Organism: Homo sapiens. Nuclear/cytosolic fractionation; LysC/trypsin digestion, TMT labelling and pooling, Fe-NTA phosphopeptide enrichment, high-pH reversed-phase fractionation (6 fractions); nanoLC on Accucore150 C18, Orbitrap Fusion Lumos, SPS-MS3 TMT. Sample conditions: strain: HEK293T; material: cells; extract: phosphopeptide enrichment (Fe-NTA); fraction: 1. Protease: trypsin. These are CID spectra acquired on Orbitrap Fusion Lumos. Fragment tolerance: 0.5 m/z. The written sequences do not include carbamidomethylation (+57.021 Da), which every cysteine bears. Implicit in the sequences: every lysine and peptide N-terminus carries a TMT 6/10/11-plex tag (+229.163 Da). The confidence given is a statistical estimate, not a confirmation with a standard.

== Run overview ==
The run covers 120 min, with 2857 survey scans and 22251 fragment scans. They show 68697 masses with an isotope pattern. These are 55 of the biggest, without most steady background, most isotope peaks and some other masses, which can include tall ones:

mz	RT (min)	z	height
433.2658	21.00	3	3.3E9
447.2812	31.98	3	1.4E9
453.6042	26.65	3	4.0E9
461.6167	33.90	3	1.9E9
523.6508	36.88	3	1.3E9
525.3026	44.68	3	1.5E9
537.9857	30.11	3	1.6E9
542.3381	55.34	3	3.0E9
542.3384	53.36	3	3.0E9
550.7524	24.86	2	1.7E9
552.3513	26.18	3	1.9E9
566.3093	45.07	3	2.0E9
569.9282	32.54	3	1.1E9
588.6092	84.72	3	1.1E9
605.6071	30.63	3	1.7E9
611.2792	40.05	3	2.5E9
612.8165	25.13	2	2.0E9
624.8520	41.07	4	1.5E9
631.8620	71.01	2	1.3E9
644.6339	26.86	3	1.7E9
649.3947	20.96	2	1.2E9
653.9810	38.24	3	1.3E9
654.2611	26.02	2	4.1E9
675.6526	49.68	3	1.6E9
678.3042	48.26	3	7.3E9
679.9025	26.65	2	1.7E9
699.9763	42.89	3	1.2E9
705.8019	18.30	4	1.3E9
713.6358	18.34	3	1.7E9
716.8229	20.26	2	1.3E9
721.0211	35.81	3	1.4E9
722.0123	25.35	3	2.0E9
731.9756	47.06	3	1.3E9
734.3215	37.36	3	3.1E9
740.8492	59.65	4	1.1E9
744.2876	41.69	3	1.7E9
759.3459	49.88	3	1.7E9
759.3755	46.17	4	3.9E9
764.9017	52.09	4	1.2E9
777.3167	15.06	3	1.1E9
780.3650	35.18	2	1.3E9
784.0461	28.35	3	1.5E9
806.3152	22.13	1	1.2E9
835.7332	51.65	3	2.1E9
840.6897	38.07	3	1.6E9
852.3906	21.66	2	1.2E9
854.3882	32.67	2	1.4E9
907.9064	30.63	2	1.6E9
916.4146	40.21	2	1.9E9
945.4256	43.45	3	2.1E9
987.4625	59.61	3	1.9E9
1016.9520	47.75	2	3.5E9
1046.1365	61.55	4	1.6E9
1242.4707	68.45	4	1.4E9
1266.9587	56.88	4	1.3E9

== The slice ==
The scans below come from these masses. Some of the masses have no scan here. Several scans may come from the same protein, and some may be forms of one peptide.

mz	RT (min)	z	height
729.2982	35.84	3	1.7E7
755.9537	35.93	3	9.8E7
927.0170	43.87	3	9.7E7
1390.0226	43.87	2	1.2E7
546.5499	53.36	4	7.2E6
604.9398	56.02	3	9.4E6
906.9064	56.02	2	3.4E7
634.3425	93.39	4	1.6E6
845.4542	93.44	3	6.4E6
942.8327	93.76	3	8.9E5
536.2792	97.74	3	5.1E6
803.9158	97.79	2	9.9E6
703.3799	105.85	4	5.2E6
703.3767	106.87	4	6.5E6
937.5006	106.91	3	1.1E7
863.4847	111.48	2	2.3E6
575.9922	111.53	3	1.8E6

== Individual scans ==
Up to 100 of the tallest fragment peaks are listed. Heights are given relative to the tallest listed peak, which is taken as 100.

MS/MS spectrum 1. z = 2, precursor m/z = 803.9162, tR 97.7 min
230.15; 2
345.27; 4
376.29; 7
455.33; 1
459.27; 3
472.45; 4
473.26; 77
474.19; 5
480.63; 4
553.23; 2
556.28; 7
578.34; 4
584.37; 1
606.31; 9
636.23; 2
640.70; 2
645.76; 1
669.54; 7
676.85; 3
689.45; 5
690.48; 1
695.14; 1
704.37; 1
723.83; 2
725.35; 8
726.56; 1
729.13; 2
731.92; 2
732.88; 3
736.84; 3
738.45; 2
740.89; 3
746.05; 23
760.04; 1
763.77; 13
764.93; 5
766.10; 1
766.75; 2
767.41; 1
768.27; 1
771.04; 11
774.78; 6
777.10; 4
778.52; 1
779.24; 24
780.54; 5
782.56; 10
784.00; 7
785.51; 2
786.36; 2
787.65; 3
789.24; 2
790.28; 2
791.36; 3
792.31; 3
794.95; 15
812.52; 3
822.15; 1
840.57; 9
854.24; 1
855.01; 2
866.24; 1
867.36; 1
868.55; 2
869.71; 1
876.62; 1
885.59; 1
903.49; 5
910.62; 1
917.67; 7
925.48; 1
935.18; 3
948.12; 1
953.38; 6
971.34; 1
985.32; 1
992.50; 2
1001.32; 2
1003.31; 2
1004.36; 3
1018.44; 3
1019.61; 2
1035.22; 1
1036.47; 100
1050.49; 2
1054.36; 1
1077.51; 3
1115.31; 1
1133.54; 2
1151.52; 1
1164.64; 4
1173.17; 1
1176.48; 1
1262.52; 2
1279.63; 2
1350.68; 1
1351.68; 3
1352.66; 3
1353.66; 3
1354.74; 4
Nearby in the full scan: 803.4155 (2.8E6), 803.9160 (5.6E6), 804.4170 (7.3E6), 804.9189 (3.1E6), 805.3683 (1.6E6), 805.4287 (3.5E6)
Call: DNFFSLT(ph)PK
Probability correct: 99%
Protein: Shugoshin 2 (SGO2, Q562F6)
Assignments: 345.27 = b1, 376.29 = y1, 459.27 = b2, 473.26 = y2, 474.19 = y2 isotope, 556.28 = y3-H3PO4, 578.34 = a3, 606.31 = b3, 669.54 = y4-H3PO4, 725.35 = a4, 794.95 = precursor-H2O^2+, 812.52 = a5, 840.57 = b5, 903.49 = y6-H3PO4, 953.38 = b6, 1036.47 = b7-H3PO4, 1164.64 = y8-H3PO4, 1262.52 = y8

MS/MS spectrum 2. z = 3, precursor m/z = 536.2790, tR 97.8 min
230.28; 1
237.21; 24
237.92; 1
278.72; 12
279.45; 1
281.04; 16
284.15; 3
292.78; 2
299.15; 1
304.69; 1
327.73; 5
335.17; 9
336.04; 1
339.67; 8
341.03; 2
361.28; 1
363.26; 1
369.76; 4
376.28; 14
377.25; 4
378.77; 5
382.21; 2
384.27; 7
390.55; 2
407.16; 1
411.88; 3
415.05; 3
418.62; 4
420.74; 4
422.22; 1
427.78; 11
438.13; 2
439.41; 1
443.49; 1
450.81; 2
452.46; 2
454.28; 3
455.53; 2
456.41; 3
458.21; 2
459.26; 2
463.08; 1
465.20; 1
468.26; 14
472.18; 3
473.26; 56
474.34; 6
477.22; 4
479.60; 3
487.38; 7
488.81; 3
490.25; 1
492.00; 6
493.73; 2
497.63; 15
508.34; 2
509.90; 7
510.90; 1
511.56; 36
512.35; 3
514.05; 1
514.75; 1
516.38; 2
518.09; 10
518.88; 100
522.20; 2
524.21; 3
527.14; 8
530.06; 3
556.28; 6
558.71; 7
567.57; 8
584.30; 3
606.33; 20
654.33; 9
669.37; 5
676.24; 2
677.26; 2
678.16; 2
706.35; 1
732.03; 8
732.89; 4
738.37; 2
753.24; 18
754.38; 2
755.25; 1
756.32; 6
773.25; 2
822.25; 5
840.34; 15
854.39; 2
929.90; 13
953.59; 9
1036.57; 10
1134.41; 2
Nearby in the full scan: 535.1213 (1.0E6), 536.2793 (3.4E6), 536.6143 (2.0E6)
Same neutral mass as scan 1, in a different charge state and at about the same time. The peaks in common include that scan's b3, b5, b6, y1 and y2.
Call: DNFFSLT(ph)PK
Probability correct: 99%
Protein: Shugoshin 2 (SGO2, Q562F6)
Assignments: 237.21 = y2^2+, 278.72 = y3-H3PO4^2+, 335.17 = y4-H3PO4^2+, 376.28 = y1, 378.77 = y5-H3PO4^2+, 384.27 = y4^2+, 420.74 = b5^2+, 427.78 = y5^2+, 452.46 = y6-H3PO4^2+, 468.26 = b6-H2O^2+, 473.26 = y2, 474.34 = y2 isotope, 477.22 = b6^2+, 518.88 = b7-H3PO4^2+, 556.28 = y3-H3PO4, 606.33 = b3, 654.33 = y3, 669.37 = y4-H3PO4, 753.24 = b4, 754.38 = b4 isotope, 840.34 = b5, 953.59 = b6, 1036.57 = b7-H3PO4

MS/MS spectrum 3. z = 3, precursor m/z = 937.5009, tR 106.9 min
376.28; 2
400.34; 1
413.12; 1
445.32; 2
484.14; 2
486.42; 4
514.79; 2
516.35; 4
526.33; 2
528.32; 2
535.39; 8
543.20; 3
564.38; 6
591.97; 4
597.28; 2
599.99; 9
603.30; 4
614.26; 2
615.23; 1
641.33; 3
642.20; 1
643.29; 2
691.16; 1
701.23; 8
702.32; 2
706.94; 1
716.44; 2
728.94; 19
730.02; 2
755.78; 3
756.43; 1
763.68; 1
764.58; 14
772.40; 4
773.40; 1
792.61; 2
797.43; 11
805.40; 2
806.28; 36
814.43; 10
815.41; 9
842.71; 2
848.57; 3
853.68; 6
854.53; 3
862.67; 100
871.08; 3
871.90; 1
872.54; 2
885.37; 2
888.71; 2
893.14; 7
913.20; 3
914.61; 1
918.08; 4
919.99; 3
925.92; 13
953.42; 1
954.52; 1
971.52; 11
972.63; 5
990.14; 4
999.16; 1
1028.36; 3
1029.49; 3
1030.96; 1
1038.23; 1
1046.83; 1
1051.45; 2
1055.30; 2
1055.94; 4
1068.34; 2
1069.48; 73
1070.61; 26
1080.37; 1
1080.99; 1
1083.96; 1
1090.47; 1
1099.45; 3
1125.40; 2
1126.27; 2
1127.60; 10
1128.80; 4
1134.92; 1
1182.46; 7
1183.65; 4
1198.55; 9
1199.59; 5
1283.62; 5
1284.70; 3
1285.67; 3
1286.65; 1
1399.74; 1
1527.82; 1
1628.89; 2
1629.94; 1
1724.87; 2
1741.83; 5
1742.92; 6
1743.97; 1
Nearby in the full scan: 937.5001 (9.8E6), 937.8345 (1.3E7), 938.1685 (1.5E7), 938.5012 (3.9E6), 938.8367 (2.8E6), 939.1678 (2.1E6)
Call: AVQLMQQVASNGATLPSALSAS(ph)K
Probability correct: 98%
Protein: BAR/IMD domain-containing adapter protein 2 (BAIAP2, Q9UQB8)
Assignments: 445.32 = y2-H3PO4, 486.42 = y8-H3PO4^2+, 516.35 = y3-H3PO4, 535.39 = y8^2+, 543.20 = y2, 591.97 = y9^2+, 597.28 = y3-NH3, 599.99 = b9^2+, 603.30 = y4-H3PO4, 641.33 = b4, 642.20 = b4 isotope, 701.23 = y4, 702.32 = y4 isotope, 728.94 = b12^2+, 764.58 = b13^2+, 772.40 = b5, 773.40 = b5 isotope, 797.43 = y5-NH3, 814.43 = y5, 862.67 = b15-H2O^2+, 919.99 = b16^2+, 971.52 = y8-H3PO4, 990.14 = b18-H2O^2+, 1028.36 = b7, 1051.45 = y8-H2O, 1069.48 = y8, 1070.61 = y8 isotope, 1127.60 = b8, 1128.80 = b8 isotope, 1182.46 = y9, 1183.65 = y9 isotope, 1198.55 = b9, 1199.59 = b9 isotope, 1283.62 = y10, 1284.70 = y10 isotope, 1285.67 = b10, 1286.65 = b10 isotope, 1741.83 = b15, 1742.92 = b15 isotope

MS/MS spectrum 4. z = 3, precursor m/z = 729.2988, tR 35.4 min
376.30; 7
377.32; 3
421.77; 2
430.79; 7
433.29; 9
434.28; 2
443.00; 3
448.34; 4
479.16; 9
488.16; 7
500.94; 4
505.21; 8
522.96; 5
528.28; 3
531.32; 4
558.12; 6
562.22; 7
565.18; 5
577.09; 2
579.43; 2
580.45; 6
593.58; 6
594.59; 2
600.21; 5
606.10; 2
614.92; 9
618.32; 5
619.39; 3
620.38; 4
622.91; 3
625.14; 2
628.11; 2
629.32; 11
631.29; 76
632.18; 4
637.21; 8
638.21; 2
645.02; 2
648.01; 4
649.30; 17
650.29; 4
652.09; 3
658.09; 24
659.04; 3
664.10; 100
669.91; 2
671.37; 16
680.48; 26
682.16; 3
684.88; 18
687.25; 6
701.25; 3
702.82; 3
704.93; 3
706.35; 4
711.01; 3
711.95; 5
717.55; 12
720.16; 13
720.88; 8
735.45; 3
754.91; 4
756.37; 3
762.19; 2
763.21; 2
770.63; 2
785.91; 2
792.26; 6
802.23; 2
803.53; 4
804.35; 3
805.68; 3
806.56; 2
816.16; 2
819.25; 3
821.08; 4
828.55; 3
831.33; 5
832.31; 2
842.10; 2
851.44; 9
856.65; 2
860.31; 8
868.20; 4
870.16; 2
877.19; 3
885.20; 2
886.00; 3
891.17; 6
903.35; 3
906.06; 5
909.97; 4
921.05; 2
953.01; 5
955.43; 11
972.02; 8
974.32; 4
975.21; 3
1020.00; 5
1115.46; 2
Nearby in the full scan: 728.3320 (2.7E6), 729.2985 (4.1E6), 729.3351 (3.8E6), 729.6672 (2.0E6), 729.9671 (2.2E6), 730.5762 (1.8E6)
Call: RYS(ph)GS(ph)DSDS(ph)ISEGK
Probability correct: 75%
Also possible: RYS(ph)GSDS(ph)DS(ph)ISEGK - 5%; RYSGS(ph)DS(ph)DS(ph)ISEGK - 5%; other - 15%
The peaks do not settle the modification site.
Protein: Chromodomain-helicase-DNA-binding protein 1 (CHD1, O14646)
Assignments under the best match: 376.30 = y1, 433.29 = y2, 434.28 = y2 isotope, 479.16 = b6-H3PO4^2+, 562.22 = y3, 614.92 = y9-H2O^2+, 618.32 = b3-H3PO4, 629.32 = b8^2+, 631.29 = y4-H2O, 632.18 = y4-H2O isotope, 649.30 = y4, 650.29 = y4 isotope, 664.10 = b9-H3PO4^2+, 720.16 = b10-H3PO4^2+

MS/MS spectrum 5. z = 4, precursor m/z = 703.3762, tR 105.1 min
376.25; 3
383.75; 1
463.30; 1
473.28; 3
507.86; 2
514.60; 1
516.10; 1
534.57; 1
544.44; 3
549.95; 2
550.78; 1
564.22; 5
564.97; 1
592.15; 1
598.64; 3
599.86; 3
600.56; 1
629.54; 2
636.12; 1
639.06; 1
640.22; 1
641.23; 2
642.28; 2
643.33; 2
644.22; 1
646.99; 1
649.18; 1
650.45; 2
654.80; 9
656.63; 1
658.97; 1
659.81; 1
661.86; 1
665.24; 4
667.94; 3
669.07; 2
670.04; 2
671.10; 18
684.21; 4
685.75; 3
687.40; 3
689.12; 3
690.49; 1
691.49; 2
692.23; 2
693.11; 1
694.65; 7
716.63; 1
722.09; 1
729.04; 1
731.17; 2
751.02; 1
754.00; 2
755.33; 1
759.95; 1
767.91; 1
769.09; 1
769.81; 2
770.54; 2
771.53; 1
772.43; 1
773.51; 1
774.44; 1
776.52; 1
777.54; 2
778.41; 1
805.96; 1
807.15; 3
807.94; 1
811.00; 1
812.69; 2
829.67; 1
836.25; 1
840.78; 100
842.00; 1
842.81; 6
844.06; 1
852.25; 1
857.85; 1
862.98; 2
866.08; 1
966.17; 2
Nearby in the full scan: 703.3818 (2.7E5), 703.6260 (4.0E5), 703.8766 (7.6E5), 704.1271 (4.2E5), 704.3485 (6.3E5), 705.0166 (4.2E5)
Call: AVQLMQQVASNGATLPSALS(ph)ASK
Probability correct: 40%
Also possible: AVQLMQQVASNGATLPS(ph)ALSASK - 25%; AVQLMQQVASNGAT(ph)LPSALSASK - 10%; AVQLMQQVASNGATLPSALSAS(ph)K - 5%; other - 20%
The peaks do not settle the modification site.
Protein: BAR/IMD domain-containing adapter protein 2 (BAIAP2, Q9UQB8)
Assignments under the best match: 376.25 = y1, 807.15 = y14^2+

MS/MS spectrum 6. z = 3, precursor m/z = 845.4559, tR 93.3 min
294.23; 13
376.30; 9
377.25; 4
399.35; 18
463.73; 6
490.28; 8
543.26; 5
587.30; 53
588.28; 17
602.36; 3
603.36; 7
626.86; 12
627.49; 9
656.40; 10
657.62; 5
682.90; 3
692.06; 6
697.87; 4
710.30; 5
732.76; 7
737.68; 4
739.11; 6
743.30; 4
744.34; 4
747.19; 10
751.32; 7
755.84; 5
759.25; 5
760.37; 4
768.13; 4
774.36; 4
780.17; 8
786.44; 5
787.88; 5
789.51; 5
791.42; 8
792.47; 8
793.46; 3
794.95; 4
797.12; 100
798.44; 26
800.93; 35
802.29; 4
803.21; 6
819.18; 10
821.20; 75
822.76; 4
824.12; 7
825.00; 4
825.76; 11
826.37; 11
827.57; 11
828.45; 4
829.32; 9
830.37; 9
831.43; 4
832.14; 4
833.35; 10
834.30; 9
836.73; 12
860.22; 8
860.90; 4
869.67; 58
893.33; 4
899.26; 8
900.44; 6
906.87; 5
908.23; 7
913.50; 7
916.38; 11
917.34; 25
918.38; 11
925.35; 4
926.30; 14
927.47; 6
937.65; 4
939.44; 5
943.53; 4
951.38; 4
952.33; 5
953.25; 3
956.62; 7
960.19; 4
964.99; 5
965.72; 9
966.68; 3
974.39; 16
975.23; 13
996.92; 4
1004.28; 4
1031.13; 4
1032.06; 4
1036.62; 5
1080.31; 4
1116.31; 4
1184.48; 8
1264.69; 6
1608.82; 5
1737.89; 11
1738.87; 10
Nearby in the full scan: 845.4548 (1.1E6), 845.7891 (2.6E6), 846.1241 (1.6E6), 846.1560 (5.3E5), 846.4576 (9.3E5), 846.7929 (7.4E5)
Call: TLVLSSSPTS(ph)PTQEPLPGGK
Probability correct: 90%
Also possible: TLVLSSSPT(ph)SPTQEPLPGGK - 5%
The peaks do not settle the modification site.
Protein: Rab-3A-interacting protein (RAB3IP, Q96QF0)
Assignments under the best match: 294.23 = y4^2+, 376.30 = y1, 399.35 = y6^2+, 490.28 = y3, 543.26 = b3, 587.30 = y4, 588.28 = y4 isotope, 626.86 = y10^2+, 656.40 = b4, 710.30 = y11^2+, 743.30 = b5, 755.84 = b13-H3PO4^2+, 797.12 = y6, 869.67 = b14^2+, 917.34 = b7, 918.38 = b7 isotope, 925.35 = b16-H3PO4^2+, 926.30 = y7, 927.47 = y7 isotope, 974.39 = b16^2+ or b17-H3PO4^2+, 1031.13 = b19-H3PO4^2+, 1184.48 = b10-H3PO4, 1608.82 = b13, 1737.89 = b14, 1738.87 = b14 isotope

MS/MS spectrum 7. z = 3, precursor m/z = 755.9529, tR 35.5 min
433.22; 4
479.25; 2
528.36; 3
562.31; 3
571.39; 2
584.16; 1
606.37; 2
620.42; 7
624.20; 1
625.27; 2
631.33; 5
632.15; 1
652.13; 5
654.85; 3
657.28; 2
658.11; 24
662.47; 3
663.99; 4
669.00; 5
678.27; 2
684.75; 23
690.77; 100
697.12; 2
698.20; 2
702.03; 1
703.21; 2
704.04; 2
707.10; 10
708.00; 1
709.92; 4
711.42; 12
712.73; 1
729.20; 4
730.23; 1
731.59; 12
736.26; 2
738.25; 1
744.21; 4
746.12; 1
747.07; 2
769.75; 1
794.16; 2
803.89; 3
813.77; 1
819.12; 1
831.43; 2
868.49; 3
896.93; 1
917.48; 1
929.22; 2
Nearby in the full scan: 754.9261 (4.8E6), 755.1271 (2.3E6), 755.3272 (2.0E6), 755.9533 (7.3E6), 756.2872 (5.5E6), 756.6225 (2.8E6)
Call: RYS(ph)GS(ph)DS(ph)DSIS(ph)EGK
Probability correct: 50%
Also possible: RY(ph)SGS(ph)DS(ph)DSIS(ph)EGK - 20%; RY(ph)S(ph)GSDS(ph)DSIS(ph)EGK - 15%; RY(ph)S(ph)GS(ph)DSDSIS(ph)EGK - 5%
The peaks do not settle the modification site.
Protein: Chromodomain-helicase-DNA-binding protein 1 (CHD1, O14646)
Assignments under the best match: 433.22 = y2, 528.36 = b6^2+, 562.31 = y3, 620.42 = b8-H3PO4^2+, 631.33 = y4-H3PO4, 632.15 = y4-H3PO4 isotope, 711.42 = y4-H2O, 729.20 = y4, 730.23 = y4 isotope, 803.89 = b11-H3PO4^2+, 831.43 = y6-H3PO4, 868.49 = b12-H3PO4^2+

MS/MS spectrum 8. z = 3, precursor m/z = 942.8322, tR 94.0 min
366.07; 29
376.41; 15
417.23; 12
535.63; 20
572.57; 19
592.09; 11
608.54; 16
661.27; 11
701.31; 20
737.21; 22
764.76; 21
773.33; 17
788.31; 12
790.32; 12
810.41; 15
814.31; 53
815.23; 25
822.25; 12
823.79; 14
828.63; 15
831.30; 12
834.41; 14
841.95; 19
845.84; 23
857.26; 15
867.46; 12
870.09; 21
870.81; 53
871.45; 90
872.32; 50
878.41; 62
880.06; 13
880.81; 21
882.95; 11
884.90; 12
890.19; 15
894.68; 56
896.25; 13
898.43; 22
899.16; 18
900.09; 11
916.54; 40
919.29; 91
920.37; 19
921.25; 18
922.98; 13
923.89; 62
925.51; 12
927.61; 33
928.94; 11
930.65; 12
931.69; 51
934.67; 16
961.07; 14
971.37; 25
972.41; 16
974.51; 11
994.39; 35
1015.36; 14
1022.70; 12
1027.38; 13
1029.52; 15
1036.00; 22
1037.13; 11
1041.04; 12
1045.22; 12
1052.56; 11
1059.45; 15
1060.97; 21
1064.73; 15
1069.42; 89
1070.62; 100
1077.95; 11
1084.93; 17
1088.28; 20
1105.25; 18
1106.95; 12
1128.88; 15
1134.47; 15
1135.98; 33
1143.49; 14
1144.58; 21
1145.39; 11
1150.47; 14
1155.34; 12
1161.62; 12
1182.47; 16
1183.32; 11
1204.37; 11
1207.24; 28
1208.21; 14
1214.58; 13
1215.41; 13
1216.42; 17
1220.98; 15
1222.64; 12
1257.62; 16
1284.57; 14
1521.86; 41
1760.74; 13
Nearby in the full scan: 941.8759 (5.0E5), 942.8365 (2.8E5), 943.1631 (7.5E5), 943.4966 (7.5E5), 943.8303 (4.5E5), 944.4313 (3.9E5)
Relative to scan 3, the neutral mass is about 15.99 Da heavier. Recurring here: scan 3's y4, y5, y8 and y9. Shifted by that mass, divided by the ion's charge: scan 3's b5 to 788.31, b8 to 1143.49, b16^2+ to 927.61.
Call: AVQLM(ox)QQVASNGATLPSALSAS(ph)K
Probability correct: 70%
Also possible: AVQLM(ox)QQVASNGATLPSALS(ph)ASK - 30%
The peaks do not settle the modification site.
Protein: BAR/IMD domain-containing adapter protein 2 (BAIAP2, Q9UQB8)
Assignments under the best match: 701.31 = y4, 788.31 = b5, 814.31 = y5, 815.23 = y5 isotope, 867.46 = y6-H2O, 898.43 = b6-H2O, 916.54 = b6, 919.29 = b16-H2O^2+, 927.61 = b16^2+, 1027.38 = b7-NH3, 1069.42 = y8, 1106.95 = b20^2+, 1143.49 = b8, 1150.47 = y20^2+, 1182.47 = y9, 1183.32 = y9 isotope, 1284.57 = b10-NH3

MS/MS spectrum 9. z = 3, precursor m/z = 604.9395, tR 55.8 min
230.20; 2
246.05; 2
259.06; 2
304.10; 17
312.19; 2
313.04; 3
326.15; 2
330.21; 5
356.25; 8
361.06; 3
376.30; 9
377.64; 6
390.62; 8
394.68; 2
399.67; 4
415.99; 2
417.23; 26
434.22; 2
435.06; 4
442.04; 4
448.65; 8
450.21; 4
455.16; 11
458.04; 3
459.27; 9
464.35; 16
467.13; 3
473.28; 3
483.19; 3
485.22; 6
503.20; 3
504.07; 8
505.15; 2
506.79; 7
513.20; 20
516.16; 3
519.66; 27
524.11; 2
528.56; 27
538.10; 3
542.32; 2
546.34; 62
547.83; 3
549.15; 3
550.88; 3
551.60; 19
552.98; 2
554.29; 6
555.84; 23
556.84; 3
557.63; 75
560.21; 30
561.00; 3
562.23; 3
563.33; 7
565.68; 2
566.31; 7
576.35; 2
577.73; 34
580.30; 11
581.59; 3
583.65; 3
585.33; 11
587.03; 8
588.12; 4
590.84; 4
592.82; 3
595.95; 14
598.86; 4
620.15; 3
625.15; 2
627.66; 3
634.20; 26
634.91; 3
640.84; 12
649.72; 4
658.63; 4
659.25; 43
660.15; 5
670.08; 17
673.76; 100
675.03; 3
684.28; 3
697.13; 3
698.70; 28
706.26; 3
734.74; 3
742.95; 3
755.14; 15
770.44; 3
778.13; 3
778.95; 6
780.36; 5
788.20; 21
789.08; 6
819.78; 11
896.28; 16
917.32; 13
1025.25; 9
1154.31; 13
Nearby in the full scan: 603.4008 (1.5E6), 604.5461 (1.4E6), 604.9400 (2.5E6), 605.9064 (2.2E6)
Call: DGTS(ph)PEEEIEIER
Probability correct: 90%
Also possible: DGT(ph)SPEEEIEIER - 5%
The peaks do not settle the modification site.
Protein: ESF1 homolog (ESF1, Q9H501)
Assignments under the best match: 304.10 = y2, 394.68 = y6^2+, 417.23 = y3, 459.27 = y7^2+, 464.35 = b7-H3PO4^2+, 503.20 = b3, 513.20 = b7^2+, 528.56 = b8-H3PO4^2+, 546.34 = y4, 577.73 = b8^2+, 585.33 = b9-H3PO4^2+, 634.20 = b9^2+, 649.72 = b10-H3PO4^2+, 659.25 = y5, 660.15 = y5 isotope, 670.08 = b4, 698.70 = b10^2+, 734.74 = y12^2+, 755.14 = b11^2+, 788.20 = y6, 789.08 = y6 isotope, 819.78 = b12^2+, 896.28 = b6, 917.32 = y7, 1025.25 = b7, 1154.31 = b8

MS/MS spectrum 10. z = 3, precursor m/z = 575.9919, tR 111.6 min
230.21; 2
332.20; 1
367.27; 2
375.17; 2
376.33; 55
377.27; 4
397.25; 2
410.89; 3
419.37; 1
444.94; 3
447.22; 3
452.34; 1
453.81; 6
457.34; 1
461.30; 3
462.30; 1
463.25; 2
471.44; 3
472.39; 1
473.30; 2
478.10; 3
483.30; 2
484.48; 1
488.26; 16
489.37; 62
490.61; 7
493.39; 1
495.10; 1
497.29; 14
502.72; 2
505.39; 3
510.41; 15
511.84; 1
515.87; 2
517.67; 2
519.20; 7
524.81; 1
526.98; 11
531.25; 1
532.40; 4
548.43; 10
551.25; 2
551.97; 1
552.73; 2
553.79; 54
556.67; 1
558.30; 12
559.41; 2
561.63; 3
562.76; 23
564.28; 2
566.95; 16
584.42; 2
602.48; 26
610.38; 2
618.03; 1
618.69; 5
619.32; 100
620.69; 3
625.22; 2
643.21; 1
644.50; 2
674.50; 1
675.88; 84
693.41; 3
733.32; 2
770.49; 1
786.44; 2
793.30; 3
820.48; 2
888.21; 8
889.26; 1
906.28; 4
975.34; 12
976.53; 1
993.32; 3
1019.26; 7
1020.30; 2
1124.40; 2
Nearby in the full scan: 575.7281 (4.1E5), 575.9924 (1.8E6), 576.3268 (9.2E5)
Call: S(ph)IDPALSMLIK
Probability correct: 99%
Protein: ESF1 homolog (ESF1, Q9H501)
Assignments: 376.33 = y1, 377.27 = y1 isotope, 410.89 = y5^2+, 444.94 = b6-H2O^2+, 453.81 = b6^2+, 471.44 = y2-H2O, 472.39 = y2-H2O isotope, 488.26 = b7-H2O^2+, 489.37 = y2, 497.29 = b7^2+, 510.41 = b2, 553.79 = b8-H2O^2+, 562.76 = b8^2+, 602.48 = y3, 610.38 = b9-H2O^2+, 619.32 = b9^2+, 675.88 = b10^2+, 793.30 = b5, 820.48 = y5, 906.28 = b6, 993.32 = b7, 1124.40 = b8

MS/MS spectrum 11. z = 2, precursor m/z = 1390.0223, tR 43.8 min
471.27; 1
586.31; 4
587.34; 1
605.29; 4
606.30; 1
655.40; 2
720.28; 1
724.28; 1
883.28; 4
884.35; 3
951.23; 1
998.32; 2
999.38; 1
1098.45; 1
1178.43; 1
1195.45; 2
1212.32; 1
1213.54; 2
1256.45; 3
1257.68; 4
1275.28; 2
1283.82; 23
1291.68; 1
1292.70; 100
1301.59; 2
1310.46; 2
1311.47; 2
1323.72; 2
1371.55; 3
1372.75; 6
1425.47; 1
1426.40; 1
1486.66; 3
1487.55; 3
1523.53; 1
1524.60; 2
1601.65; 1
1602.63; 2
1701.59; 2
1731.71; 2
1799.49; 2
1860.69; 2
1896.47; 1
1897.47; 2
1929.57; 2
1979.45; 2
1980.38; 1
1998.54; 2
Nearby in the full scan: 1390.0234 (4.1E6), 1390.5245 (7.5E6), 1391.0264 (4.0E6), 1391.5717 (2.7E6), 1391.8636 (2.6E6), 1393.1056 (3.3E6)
Call: QIDS(ph)S(ph)EEDDDEEDYDNDK
Probability correct: 90%
Protein: Chromodomain-helicase-DNA-binding protein 1 (CHD1, O14646)
Assignments: 471.27 = b2, 586.31 = b3, 605.29 = y3, 606.30 = y3 isotope, 655.40 = b4-H3PO4, 720.28 = y4, 883.28 = y5, 884.35 = y5 isotope, 998.32 = y6, 999.38 = y6 isotope, 1195.45 = b8-H3PO4, 1256.45 = y8, 1310.46 = b9-H3PO4, 1371.55 = y9, 1425.47 = b10-H3PO4, 1486.66 = y10

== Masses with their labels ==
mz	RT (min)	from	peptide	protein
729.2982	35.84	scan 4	RYS(ph)GS(ph)DSDS(ph)ISEGK (site uncertain)	CHD1
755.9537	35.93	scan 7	RYS(ph)GS(ph)DS(ph)DSIS(ph)EGK (site uncertain)	CHD1
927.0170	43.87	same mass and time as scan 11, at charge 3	QIDS(ph)S(ph)EEDDDEEDYDNDK	CHD1
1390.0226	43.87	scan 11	QIDS(ph)S(ph)EEDDDEEDYDNDK	CHD1
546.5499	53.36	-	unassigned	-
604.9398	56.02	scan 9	DGTS(ph)PEEEIEIER (site uncertain)	ESF1
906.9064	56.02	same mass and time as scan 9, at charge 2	DGTS(ph)PEEEIEIER (site uncertain)	ESF1
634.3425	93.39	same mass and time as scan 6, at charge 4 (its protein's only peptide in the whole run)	TLVLSSSPTS(ph)PTQEPLPGGK (site uncertain)	RAB3IP (rests on one peptide)
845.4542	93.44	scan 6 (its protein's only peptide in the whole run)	TLVLSSSPTS(ph)PTQEPLPGGK (site uncertain)	RAB3IP (rests on one peptide)
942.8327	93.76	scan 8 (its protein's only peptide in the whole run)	AVQLM(ox)QQVASNGATLPSALSAS(ph)K (site uncertain)	BAIAP2 (rests on one peptide)
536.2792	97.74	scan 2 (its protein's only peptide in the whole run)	DNFFSLT(ph)PK	SGO2 (rests on one peptide)
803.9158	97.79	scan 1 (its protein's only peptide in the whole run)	DNFFSLT(ph)PK	SGO2 (rests on one peptide)
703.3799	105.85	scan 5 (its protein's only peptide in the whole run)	AVQLMQQVASNGATLPSALS(ph)ASK (site uncertain)	BAIAP2 (rests on one peptide)
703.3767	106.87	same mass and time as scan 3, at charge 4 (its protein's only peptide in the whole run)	AVQLMQQVASNGATLPSALSAS(ph)K	BAIAP2 (rests on one peptide)
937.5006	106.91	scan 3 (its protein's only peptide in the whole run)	AVQLMQQVASNGATLPSALSAS(ph)K	BAIAP2 (rests on one peptide)
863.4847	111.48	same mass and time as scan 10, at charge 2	S(ph)IDPALSMLIK	ESF1
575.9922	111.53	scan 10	S(ph)IDPALSMLIK	ESF1

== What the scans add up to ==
- Scans 4, 7 and 11: 2 peptides of Chromodomain-helicase-DNA-binding protein 1 (CHD1, O14646). These scans cover residues 212-229 and 1094-1107 of its 1710 residues.
- Scans 9 and 10: 2 peptides of ESF1 homolog (ESF1, Q9H501). These scans cover residues 691-703 and 823-833 of its 851 residues.